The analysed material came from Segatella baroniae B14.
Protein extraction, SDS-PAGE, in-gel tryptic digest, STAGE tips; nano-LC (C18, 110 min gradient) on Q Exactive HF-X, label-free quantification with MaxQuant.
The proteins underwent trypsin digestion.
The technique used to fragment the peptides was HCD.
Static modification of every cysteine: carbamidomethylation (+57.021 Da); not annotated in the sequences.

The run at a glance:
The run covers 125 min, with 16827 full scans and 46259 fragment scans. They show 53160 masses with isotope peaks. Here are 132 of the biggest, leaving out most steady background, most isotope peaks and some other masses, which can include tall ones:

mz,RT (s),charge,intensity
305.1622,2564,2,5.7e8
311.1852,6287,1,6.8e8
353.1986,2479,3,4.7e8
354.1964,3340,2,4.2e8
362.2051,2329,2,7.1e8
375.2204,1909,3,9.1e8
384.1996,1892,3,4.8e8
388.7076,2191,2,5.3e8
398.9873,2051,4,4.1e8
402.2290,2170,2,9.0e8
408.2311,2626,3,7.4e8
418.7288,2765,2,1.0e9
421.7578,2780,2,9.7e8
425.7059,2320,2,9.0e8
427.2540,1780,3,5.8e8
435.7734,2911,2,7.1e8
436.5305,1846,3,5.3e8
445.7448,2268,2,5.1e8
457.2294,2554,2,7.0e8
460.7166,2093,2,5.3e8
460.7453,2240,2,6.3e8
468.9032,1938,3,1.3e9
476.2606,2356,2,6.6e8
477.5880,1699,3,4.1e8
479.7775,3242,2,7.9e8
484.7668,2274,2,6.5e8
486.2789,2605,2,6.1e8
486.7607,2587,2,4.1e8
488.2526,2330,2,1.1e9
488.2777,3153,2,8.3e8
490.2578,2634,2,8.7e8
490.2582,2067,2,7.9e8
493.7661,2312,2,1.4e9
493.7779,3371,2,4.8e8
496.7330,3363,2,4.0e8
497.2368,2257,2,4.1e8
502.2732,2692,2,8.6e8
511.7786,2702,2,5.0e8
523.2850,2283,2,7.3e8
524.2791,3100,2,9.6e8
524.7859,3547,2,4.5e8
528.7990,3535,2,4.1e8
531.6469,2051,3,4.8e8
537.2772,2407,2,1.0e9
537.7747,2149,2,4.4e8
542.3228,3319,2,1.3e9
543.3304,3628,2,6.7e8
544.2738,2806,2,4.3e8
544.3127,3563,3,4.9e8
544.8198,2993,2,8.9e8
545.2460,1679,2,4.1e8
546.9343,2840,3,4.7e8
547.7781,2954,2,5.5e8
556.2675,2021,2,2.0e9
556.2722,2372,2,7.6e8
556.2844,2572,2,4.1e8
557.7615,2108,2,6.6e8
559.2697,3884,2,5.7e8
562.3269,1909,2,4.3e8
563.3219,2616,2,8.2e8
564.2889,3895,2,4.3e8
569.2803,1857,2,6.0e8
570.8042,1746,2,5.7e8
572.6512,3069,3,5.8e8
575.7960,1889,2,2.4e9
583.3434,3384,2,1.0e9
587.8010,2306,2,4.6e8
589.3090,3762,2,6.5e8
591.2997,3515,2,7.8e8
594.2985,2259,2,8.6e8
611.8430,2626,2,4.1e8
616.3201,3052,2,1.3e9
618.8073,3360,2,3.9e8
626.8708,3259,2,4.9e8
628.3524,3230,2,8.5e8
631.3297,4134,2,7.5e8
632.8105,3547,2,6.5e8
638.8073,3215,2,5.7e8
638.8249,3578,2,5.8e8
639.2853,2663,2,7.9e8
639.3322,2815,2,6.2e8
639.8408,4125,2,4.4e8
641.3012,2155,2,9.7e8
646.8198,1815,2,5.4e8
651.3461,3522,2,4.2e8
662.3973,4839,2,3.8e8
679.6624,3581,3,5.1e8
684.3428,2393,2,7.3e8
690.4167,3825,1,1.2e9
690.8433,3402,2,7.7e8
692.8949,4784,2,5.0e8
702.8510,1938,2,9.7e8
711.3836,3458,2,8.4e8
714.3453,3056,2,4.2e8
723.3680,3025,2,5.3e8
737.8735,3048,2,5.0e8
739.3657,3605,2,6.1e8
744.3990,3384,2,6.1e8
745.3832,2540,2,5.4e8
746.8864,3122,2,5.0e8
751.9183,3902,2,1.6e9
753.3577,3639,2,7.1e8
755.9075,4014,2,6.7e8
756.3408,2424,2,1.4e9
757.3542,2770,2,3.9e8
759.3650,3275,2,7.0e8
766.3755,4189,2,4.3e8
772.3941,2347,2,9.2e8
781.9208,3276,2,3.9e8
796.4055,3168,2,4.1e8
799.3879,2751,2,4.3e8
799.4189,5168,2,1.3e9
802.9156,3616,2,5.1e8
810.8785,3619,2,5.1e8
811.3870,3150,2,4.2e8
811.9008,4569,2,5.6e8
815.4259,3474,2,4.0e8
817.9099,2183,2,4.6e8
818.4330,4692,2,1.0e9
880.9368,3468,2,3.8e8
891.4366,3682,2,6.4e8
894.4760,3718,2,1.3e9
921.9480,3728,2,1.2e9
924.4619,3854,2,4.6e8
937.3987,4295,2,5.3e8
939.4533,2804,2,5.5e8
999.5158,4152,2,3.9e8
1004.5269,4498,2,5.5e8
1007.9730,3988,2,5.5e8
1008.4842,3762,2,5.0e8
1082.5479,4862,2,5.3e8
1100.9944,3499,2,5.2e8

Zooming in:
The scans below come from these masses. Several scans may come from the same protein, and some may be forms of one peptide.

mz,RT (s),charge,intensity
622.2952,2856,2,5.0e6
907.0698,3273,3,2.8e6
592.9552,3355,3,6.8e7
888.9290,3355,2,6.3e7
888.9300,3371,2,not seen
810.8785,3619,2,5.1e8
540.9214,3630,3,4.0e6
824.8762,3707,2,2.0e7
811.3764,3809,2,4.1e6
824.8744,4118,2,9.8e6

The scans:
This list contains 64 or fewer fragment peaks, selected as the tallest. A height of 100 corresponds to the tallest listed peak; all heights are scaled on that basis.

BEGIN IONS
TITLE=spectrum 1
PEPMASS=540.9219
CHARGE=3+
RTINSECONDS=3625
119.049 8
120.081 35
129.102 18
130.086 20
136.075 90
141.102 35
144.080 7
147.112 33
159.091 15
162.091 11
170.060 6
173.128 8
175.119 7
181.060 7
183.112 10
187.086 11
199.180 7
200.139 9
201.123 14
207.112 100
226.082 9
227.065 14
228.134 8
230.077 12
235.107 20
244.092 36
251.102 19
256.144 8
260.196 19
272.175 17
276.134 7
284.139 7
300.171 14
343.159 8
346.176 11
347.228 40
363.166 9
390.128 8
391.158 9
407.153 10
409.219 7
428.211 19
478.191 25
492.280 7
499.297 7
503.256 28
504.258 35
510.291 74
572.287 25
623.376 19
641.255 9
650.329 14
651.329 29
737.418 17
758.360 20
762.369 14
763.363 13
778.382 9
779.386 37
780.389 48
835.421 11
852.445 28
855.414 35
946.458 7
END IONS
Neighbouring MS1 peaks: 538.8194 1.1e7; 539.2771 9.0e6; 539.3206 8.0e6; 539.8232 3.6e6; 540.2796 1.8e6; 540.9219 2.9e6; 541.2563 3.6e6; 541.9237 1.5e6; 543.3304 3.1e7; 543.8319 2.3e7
Call: SFQDYQDNIYSIK
Estimated confidence: 99%
Other contenders: none found
What each peak is: immonium F 120.081 | y1-H2O 129.102 | y1-NH3 130.086 | immonium Y 136.075 | y1 147.112 | SI-CO internal 173.128 | SI-H2O internal 183.112 | NI-CO internal 200.139 | SI internal 201.123 | a2 207.112 | NI internal 228.134 | DN internal 230.077 | b2 235.107 | QD internal 244.092 | YS internal 251.102 | y2 260.196 | FQ internal 276.134 | DNI internal 343.159 | y3 347.228 | b3 363.166 | FQD internal 391.158 | QDY internal 407.153 | b4 478.191 | y4-H2O 492.280 | y4 510.291 | y9++ 572.287 | y5 623.376 | b5 641.255 | y6 737.418 | y12-H2O++ 758.360 | y7-NH3 835.421 | y7 852.445

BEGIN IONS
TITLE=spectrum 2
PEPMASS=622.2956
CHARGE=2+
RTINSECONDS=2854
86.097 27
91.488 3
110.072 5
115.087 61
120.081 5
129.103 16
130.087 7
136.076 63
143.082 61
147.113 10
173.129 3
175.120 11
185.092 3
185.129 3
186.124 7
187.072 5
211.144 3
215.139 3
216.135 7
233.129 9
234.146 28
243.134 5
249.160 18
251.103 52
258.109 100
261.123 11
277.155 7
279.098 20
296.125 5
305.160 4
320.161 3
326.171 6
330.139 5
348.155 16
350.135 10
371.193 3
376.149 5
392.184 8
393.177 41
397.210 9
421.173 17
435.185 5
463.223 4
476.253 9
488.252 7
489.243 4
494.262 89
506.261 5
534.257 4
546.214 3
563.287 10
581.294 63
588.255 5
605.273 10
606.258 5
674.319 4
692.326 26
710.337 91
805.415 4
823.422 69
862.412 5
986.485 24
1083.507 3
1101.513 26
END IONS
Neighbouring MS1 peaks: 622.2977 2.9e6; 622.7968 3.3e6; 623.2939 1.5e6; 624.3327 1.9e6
Call: AADYIESPYSK
Estimated confidence: 99%
Other contenders: none found
What each peak is: immonium L/I 86.097 | a2 115.087 | y1-H2O 129.103 | y1-NH3 130.087 | immonium Y 136.076 | b2 143.082 | y1 147.113 | SP internal 185.092 | AD internal 187.072 | IE-CO internal 215.139 | y2-H2O 216.135 | PY-CO internal 233.129 | y2 234.146 | IE internal 243.134 | YI-CO internal 249.160 | YS internal 251.103 | b3 258.109 | PY internal 261.123 | YI internal 277.155 | DY internal 279.098 | SPY internal 348.155 | ADY internal 350.135 | DYI internal 392.184 | a4 393.177 | y3 397.210 | b4 421.173 | ADYI internal 463.223 | y4-H2O 476.253 | y4 494.262 | a5 506.261 | b5 534.257 | y5-H2O 563.287 | y5 581.294 | y6-H2O 692.326 | y6 710.337 | y7-H2O 805.415 | y7 823.422 | y8 986.485 | y9-H2O 1083.507 | y9 1101.513

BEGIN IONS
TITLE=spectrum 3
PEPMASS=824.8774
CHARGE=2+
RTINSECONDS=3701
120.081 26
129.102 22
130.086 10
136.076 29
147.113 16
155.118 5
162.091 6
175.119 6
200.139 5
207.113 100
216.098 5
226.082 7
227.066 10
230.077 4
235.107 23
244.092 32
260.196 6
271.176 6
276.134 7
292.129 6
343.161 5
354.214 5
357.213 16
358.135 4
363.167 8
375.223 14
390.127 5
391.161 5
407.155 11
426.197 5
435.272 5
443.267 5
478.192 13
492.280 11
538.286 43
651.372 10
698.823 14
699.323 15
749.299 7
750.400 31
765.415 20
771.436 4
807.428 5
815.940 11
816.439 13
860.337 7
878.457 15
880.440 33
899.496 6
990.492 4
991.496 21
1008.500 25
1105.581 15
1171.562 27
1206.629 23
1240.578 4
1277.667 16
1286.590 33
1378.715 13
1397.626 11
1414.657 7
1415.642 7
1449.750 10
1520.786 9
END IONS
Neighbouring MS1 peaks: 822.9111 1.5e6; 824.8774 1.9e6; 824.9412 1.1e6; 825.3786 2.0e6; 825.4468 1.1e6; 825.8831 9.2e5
Relative to scan 1, this peptide measures about 28.00 Da heavier. Recurring here: scan 1's b2, b3, b4, y1 and y2. Shifted by that mass: scan 1's y3 to 375.223, y4 to 538.286, y5 to 651.372, y6 to 765.415, y7 to 880.440.
Call: SFQDYQDNIYS(+27.99)IK
Estimated confidence: 90%
Other contenders: none found
What each peak is: immonium F 120.081 | y1-H2O 129.102 | y1-NH3 130.086 | immonium Y 136.076 | y1 147.113 | a2 207.113 | QD-CO internal 216.098 | DN internal 230.077 | b2 235.107 | QD internal 244.092 | y2 260.196 | FQ internal 276.134 | YQ internal 292.129 | DNI internal 343.161 | y3-H2O 357.213 | QDN internal 358.135 | b3 363.167 | y3 375.223 | FQD internal 391.161 | QDY internal 407.155 | b4 478.192 | y4 538.286 | y5 651.372 | y11-H2O++ 698.823 | y11-H2O++ iso1 699.323 | y6 765.415 | y7 880.440 | y8-H2O 990.492 | y8 1008.500 | y9 1171.562 | y10 1286.590 | y11-NH3 1397.626 | y11 1414.657

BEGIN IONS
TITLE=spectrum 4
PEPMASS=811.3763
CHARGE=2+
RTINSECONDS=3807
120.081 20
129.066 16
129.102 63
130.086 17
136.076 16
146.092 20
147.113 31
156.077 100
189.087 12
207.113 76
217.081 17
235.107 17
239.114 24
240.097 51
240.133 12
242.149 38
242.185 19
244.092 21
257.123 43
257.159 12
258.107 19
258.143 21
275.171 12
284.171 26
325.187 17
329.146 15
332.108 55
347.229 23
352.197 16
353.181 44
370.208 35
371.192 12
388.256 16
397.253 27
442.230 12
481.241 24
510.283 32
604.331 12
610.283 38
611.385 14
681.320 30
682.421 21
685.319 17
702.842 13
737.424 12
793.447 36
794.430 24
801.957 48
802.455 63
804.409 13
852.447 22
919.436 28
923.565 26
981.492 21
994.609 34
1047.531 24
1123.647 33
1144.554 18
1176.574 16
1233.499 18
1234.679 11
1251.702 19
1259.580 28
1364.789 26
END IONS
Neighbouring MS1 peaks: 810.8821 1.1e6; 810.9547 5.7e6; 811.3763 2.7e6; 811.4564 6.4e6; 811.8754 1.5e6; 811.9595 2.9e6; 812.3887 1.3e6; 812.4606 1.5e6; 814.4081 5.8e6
Against scan 1, this peptide measures about 0.99 Da heavier. Recurring here: that scan's b2, y1, y3, y6 and y7.
Call: SFQDYQ(+0.98)DNIYSIK
Estimated confidence: 98%
Other contenders: none found
What each peak is: immonium F 120.081 | y1-H2O 129.102 | y1-NH3 130.086 | immonium Y 136.076 | y1 147.113 | a2 207.113 | b2 235.107 | y2-H2O 242.185 | y3 347.229 | y11-H2O++ 685.319 | y6 737.424 | y7 852.447 | y8 981.492 | y9 1144.554 | y10 1259.580

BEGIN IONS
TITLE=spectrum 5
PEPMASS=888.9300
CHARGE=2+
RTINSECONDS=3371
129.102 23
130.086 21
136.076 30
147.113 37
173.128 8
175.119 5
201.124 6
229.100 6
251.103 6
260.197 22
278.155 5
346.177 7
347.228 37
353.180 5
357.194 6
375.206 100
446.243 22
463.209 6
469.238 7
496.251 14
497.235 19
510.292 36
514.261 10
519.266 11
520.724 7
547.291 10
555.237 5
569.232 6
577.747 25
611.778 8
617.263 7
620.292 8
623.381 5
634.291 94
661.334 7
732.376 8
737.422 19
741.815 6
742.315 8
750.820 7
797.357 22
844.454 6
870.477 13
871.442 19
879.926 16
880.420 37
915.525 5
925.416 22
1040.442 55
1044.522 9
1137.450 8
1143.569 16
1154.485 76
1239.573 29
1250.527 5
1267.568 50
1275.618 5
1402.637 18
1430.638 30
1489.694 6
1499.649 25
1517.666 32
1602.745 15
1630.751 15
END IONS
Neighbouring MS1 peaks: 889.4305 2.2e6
Compared with scan 1, the neutral mass is about 156.10 Da heavier. Shared peaks include that scan's y1, y2, y3, y4, y5 and y6. Shifted by that mass: scan 1's b3 to 519.266 (b4 here), b4 to 634.291 (b5 here), b5 to 797.357 (b6 here).
Call: RSFQDYQDNIYSIK
Estimated confidence: 99%
Other contenders: none found
What each peak is: y1-H2O 129.102 | y1-NH3 130.086 | immonium Y 136.076 | y1 147.113 | SI-CO internal 173.128 | SI internal 201.124 | YS internal 251.103 | y2 260.197 | y3 347.228 | b7++ 463.209 | y4 510.292 | b4 519.266 | b8++ 520.724 | b9-NH3++ 569.232 | b9++ 577.747 | b5-NH3 617.263 | y5 623.381 | b5 634.291 | y6 737.422 | b12-NH3++ 750.820 | b6 797.357 | p-H2O++ 879.926 | p-NH3++ 880.420 | b7 925.416 | b8 1040.442 | b9-NH3 1137.450 | y9 1143.569 | b9 1154.485 | a10 1239.573 | b10 1267.568 | a11 1402.637 | b11 1430.638 | b12-H2O 1499.649 | b12 1517.666 | y13-H2O 1602.745 | b13 1630.751

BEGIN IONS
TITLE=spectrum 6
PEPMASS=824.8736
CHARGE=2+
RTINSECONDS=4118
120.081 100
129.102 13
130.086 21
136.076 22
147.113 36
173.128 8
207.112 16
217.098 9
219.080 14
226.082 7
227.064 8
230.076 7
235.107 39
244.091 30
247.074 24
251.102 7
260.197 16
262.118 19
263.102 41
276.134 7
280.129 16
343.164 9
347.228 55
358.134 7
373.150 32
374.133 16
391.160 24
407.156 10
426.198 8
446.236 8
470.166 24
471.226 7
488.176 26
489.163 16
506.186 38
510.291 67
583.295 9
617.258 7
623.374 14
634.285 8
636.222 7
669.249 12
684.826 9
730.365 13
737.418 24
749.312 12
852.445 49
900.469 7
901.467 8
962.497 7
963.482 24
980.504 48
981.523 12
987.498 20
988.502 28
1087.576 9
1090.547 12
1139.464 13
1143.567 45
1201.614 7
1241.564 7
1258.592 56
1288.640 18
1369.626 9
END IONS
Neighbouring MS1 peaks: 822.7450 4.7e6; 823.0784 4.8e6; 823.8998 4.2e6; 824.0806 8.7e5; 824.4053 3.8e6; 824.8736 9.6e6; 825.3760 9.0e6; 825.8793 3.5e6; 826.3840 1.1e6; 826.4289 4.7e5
Against scan 1, this peptide measures about 27.99 Da heavier. The peaks in common include that scan's y1, y2, y3, y4, y5, y6 and y7. Moved by the same mass: that scan's b2 to 263.102, b3 to 391.160, b4 to 506.186, b5 to 669.249.
Call: S(+27.99)FQDYQDNIYSIK
Estimated confidence: 75%
Other contenders: (+27.99)-SFQDYQDNIYSIK (prob. 10%)
The fragments leave the site open.
What each peak is (best match): immonium F 120.081 | y1-H2O 129.102 | y1-NH3 130.086 | immonium Y 136.076 | y1 147.113 | DN internal 230.076 | a2 235.107 | QD internal 244.091 | YS internal 251.102 | y2 260.197 | b2 263.102 | FQ internal 276.134 | y3 347.228 | QDN internal 358.134 | b3-H2O 373.150 | b3-NH3 374.133 | b3 391.160 | QDY internal 407.156 | b4-H2O 488.176 | b4-NH3 489.163 | b4 506.186 | y4 510.291 | y5 623.374 | b5 669.249 | y11-H2O++ 684.826 | y6 737.418 | y7 852.445 | y8-H2O 962.497 | y8-NH3 963.482 | y8 980.504 | b9 1139.464 | y9 1143.567 | y10-NH3 1241.564 | y10 1258.592 | y11-NH3 1369.626

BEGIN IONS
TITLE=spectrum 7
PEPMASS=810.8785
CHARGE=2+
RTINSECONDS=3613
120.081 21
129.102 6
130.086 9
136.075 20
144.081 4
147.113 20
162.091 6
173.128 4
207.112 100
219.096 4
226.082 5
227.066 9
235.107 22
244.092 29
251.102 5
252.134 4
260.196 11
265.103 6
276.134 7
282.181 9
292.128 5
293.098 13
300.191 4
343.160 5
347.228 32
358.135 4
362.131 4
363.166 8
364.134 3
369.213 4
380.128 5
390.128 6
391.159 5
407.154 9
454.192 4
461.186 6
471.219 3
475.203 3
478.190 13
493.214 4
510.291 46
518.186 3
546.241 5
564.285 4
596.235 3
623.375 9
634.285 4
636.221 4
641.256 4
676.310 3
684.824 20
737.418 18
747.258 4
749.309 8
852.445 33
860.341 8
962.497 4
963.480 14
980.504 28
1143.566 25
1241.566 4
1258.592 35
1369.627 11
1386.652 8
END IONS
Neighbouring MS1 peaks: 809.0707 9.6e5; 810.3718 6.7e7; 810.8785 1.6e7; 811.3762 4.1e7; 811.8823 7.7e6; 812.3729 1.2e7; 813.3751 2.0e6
Same neutral mass as scan 1, in a different charge state and at about the same time. Recurring here: scan 1's b5, y1, y2, y3, y4, y5, y6 and y7.
Call: SFQDYQDNIYSIK
Estimated confidence: 99%
Other contenders: none found
What each peak is: immonium F 120.081 | y1-H2O 129.102 | y1-NH3 130.086 | immonium Y 136.075 | y1 147.113 | a2 207.112 | b2 235.107 | QD internal 244.092 | YS internal 251.102 | y2 260.196 | FQ internal 276.134 | YQ internal 292.128 | DNI internal 343.160 | y3 347.228 | QDN internal 358.135 | b3 363.166 | y6++ 369.213 | FQD internal 391.159 | QDY internal 407.154 | QDNI internal 471.219 | b4 478.190 | y4 510.291 | y5 623.375 | b5 641.256 | y11-H2O++ 684.824 | y6 737.418 | y7 852.445 | y8-H2O 962.497 | y8-NH3 963.480 | y8 980.504 | y9 1143.566 | y10-NH3 1241.566 | y10 1258.592 | y11-NH3 1369.627 | y11 1386.652

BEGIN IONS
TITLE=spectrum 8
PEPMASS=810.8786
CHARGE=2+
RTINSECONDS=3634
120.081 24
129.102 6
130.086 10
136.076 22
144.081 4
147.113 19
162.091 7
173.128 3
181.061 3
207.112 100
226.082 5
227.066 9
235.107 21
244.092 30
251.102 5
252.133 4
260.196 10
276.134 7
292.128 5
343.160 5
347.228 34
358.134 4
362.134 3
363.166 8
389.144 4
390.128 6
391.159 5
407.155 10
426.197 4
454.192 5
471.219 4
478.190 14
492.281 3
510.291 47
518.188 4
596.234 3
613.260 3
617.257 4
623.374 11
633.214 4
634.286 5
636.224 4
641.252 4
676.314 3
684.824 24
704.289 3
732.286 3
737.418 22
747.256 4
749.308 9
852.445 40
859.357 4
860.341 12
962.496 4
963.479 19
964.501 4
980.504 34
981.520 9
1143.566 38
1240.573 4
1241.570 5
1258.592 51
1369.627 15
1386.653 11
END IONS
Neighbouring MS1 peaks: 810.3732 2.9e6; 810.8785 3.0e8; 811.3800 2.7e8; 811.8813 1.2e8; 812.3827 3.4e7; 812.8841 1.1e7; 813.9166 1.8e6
Same precursor as scan 7 and at about the same time. The peaks in common include scan 7's y4, y5, y6, y7, y8, y9, y10 and y11.
Call: SFQDYQDNIYSIK
Estimated confidence: 99%
Other contenders: none found
What each peak is: immonium F 120.081 | y1-H2O 129.102 | y1-NH3 130.086 | immonium Y 136.076 | y1 147.113 | a2 207.112 | b2 235.107 | QD internal 244.092 | YS internal 251.102 | y2 260.196 | FQ internal 276.134 | YQ internal 292.128 | DNI internal 343.160 | y3 347.228 | QDN internal 358.134 | b3 363.166 | FQD internal 391.159 | QDY internal 407.155 | QDNI internal 471.219 | b4 478.190 | y4-H2O 492.281 | y4 510.291 | a5 613.260 | y5 623.374 | b5 641.252 | y11-H2O++ 684.824 | y6 737.418 | y7 852.445 | y8-H2O 962.496 | y8-NH3 963.479 | y8 980.504 | y9 1143.566 | y10-H2O 1240.573 | y10-NH3 1241.570 | y10 1258.592 | y11-NH3 1369.627 | y11 1386.653

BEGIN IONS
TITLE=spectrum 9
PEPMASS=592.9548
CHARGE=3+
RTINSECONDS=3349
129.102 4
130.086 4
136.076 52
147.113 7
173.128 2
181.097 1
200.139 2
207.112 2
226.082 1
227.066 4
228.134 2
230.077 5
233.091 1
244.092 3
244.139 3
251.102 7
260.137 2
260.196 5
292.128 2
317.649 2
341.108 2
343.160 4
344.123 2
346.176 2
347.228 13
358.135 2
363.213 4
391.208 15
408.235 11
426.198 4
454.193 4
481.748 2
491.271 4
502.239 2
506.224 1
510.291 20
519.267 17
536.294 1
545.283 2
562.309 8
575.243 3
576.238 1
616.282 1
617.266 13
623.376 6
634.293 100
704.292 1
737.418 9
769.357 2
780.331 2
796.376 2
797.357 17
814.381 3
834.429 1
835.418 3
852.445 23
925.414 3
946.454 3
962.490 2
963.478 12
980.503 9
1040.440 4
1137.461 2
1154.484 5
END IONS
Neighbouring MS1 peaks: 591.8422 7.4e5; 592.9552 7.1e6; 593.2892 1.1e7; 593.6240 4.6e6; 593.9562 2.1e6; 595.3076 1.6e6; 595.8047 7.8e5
Same neutral mass as scan 5, at another charge and at about the same time. Recurring here: scan 5's b8, b9, y1, y2, y3, y4, y5 and y6.
Call: RSFQDYQDNIYSIK
Estimated confidence: 99%
Other contenders: none found
What each peak is: y1-H2O 129.102 | y1-NH3 130.086 | immonium Y 136.076 | y1 147.113 | NI-CO internal 200.139 | NI internal 228.134 | DN internal 230.077 | YS-H2O internal 233.091 | QD internal 244.092 | b2 244.139 | YS internal 251.102 | b4++ 260.137 | y2 260.196 | YQ internal 292.128 | b5++ 317.649 | DNI internal 343.160 | y3 347.228 | QDN internal 358.135 | a3 363.213 | b3 391.208 | y8-H2O++ 481.748 | a4 491.271 | b4-NH3 502.239 | DNIY internal 506.224 | y4 510.291 | b4 519.267 | b5-H2O 616.282 | b5-NH3 617.266 | y5 623.376 | b5 634.293 | y6 737.418 | a6 769.357 | b6-NH3 780.331 | b6 797.357 | y7-H2O 834.429 | y7-NH3 835.418 | y7 852.445 | b7 925.414 | y8-H2O 962.490 | y8-NH3 963.478 | y8 980.503 | b8 1040.440 | b9-NH3 1137.461 | b9 1154.484

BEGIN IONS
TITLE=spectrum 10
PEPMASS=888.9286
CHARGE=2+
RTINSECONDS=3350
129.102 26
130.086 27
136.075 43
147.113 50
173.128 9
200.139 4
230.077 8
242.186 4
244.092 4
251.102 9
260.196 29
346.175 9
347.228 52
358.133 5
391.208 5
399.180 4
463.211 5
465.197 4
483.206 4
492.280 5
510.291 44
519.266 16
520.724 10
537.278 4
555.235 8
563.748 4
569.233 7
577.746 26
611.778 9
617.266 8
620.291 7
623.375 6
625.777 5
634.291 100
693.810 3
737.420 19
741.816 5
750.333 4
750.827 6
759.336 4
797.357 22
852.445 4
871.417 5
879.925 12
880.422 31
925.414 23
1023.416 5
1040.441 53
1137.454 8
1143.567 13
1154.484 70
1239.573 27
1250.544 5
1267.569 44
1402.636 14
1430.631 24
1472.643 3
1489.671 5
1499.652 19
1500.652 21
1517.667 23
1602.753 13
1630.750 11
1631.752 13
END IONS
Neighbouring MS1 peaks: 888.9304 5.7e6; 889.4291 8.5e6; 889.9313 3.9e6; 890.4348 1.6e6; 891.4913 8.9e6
The same neutral mass as scan 9, at another charge and at about the same time. Shared peaks include that scan's b9, y1, y2, y3, y4, y5, y6 and y7.
Call: RSFQDYQDNIYSIK
Estimated confidence: 99%
Other contenders: none found
What each peak is: y1-H2O 129.102 | y1-NH3 130.086 | immonium Y 136.075 | y1 147.113 | DN internal 230.077 | y2-H2O 242.186 | QD internal 244.092 | YS internal 251.102 | y2 260.196 | y3 347.228 | QDN internal 358.133 | b3 391.208 | b7++ 463.211 | y4-H2O 492.280 | y4 510.291 | b4 519.266 | b8++ 520.724 | b9-NH3++ 569.233 | b9++ 577.746 | b5-NH3 617.266 | y5 623.375 | b10-NH3++ 625.777 | b5 634.291 | y6 737.420 | b12-H2O++ 750.333 | b12-NH3++ 750.827 | b12++ 759.336 | b6 797.357 | y7 852.445 | p-H2O++ 879.925 | p-NH3++ 880.422 | b7 925.414 | b8-NH3 1023.416 | b8 1040.441 | b9-NH3 1137.454 | y9 1143.567 | b9 1154.484 | a10 1239.573 | b10-NH3 1250.544 | b10 1267.569 | a11 1402.636 | b11 1430.631 | a12 1489.671 | b12-H2O 1499.652 | b12-H2O iso1 1500.652 | b12 1517.667 | y13-H2O 1602.753 | b13 1630.750 | b13 iso1 1631.752

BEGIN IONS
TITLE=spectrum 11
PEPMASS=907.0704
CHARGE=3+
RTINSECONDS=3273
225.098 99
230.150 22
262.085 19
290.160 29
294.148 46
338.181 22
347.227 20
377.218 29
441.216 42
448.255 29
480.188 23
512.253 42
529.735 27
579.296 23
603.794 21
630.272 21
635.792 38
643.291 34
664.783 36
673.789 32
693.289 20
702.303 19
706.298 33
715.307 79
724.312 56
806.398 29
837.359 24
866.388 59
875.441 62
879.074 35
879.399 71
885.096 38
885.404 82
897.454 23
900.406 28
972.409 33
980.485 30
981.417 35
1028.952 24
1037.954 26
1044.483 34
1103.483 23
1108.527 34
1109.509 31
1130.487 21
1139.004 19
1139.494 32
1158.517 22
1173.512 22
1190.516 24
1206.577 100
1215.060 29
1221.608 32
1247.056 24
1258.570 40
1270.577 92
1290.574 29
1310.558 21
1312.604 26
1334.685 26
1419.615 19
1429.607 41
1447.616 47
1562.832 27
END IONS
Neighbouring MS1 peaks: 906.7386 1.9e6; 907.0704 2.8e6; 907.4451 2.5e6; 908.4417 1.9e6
Call: HSLYGNRDDNSSTPESNSLMAFM(+15.99)K with an M+2 precursor
Estimated confidence: 99%
Other contenders: none found
What each peak is: b2 225.098 | y2-CH4SO 230.150 | y2 294.148 | b3 338.181 | y3-CH4SO 377.218 | y3 441.216 | y4-CH4SO 448.255 | y4 512.253 | b9++ 529.735 | y5-CH4SO 579.296 | y11-CH4SO++ 603.794 | b11++ 630.272 | y11++ 635.792 | y5 643.291 | b12-H2O++ 664.783 | b12++ 673.789 | b13-H2O++ 715.307 | b13++ 724.312 | b15++ 837.359 | b18-H2O++ 972.409 | y9-CH4SO 980.485 | b18++ 981.417 | b19-H2O++ 1028.952 | b19++ 1037.954 | y9 1044.483 | b20++ 1103.483 | b21-NH3++ 1130.487 | b21++ 1139.004 | y21-CH4SO++ 1158.517 | y21++ 1190.516 | y11-CH4SO 1206.577 | y22-CH4SO++ 1215.060 | y22++ 1247.056 | y23-CH4SO++ 1258.570 | y11 1270.577 | y23++ 1290.574 | a13 1419.615 | b13-H2O 1429.607 | b13 1447.616

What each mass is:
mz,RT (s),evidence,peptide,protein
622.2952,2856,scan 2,AADYIESPYSK,Putative lipoprotein (D8DZR1)
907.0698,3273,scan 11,HSLYGNRDDNSSTPESNSLMAFM(+15.99)K with an M+2 precursor,Putative lipoprotein (D8DZR1)
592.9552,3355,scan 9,RSFQDYQDNIYSIK,Putative lipoprotein (D8DZR1)
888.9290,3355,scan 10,RSFQDYQDNIYSIK,Putative lipoprotein (D8DZR1)
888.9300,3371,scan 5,RSFQDYQDNIYSIK,Putative lipoprotein (D8DZR1)
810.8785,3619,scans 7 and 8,SFQDYQDNIYSIK,Putative lipoprotein (D8DZR1)
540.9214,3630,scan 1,SFQDYQDNIYSIK,Putative lipoprotein (D8DZR1)
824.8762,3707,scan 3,SFQDYQDNIYS(+27.99)IK,Putative lipoprotein (D8DZR1)
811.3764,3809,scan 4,SFQDYQ(+0.98)DNIYSIK,Putative lipoprotein (D8DZR1)
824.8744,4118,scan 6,S(+27.99)FQDYQDNIYSIK (site uncertain),Putative lipoprotein (D8DZR1)

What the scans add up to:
- Scans 1, 2, 3, 4, 5, 6, 7, 8, 9, 10 and 11: 4 peptides of Putative lipoprotein (PBR_0668, D8DZR1, Segatella baroniae). These scans cover residues 319-367 of its 434 residues.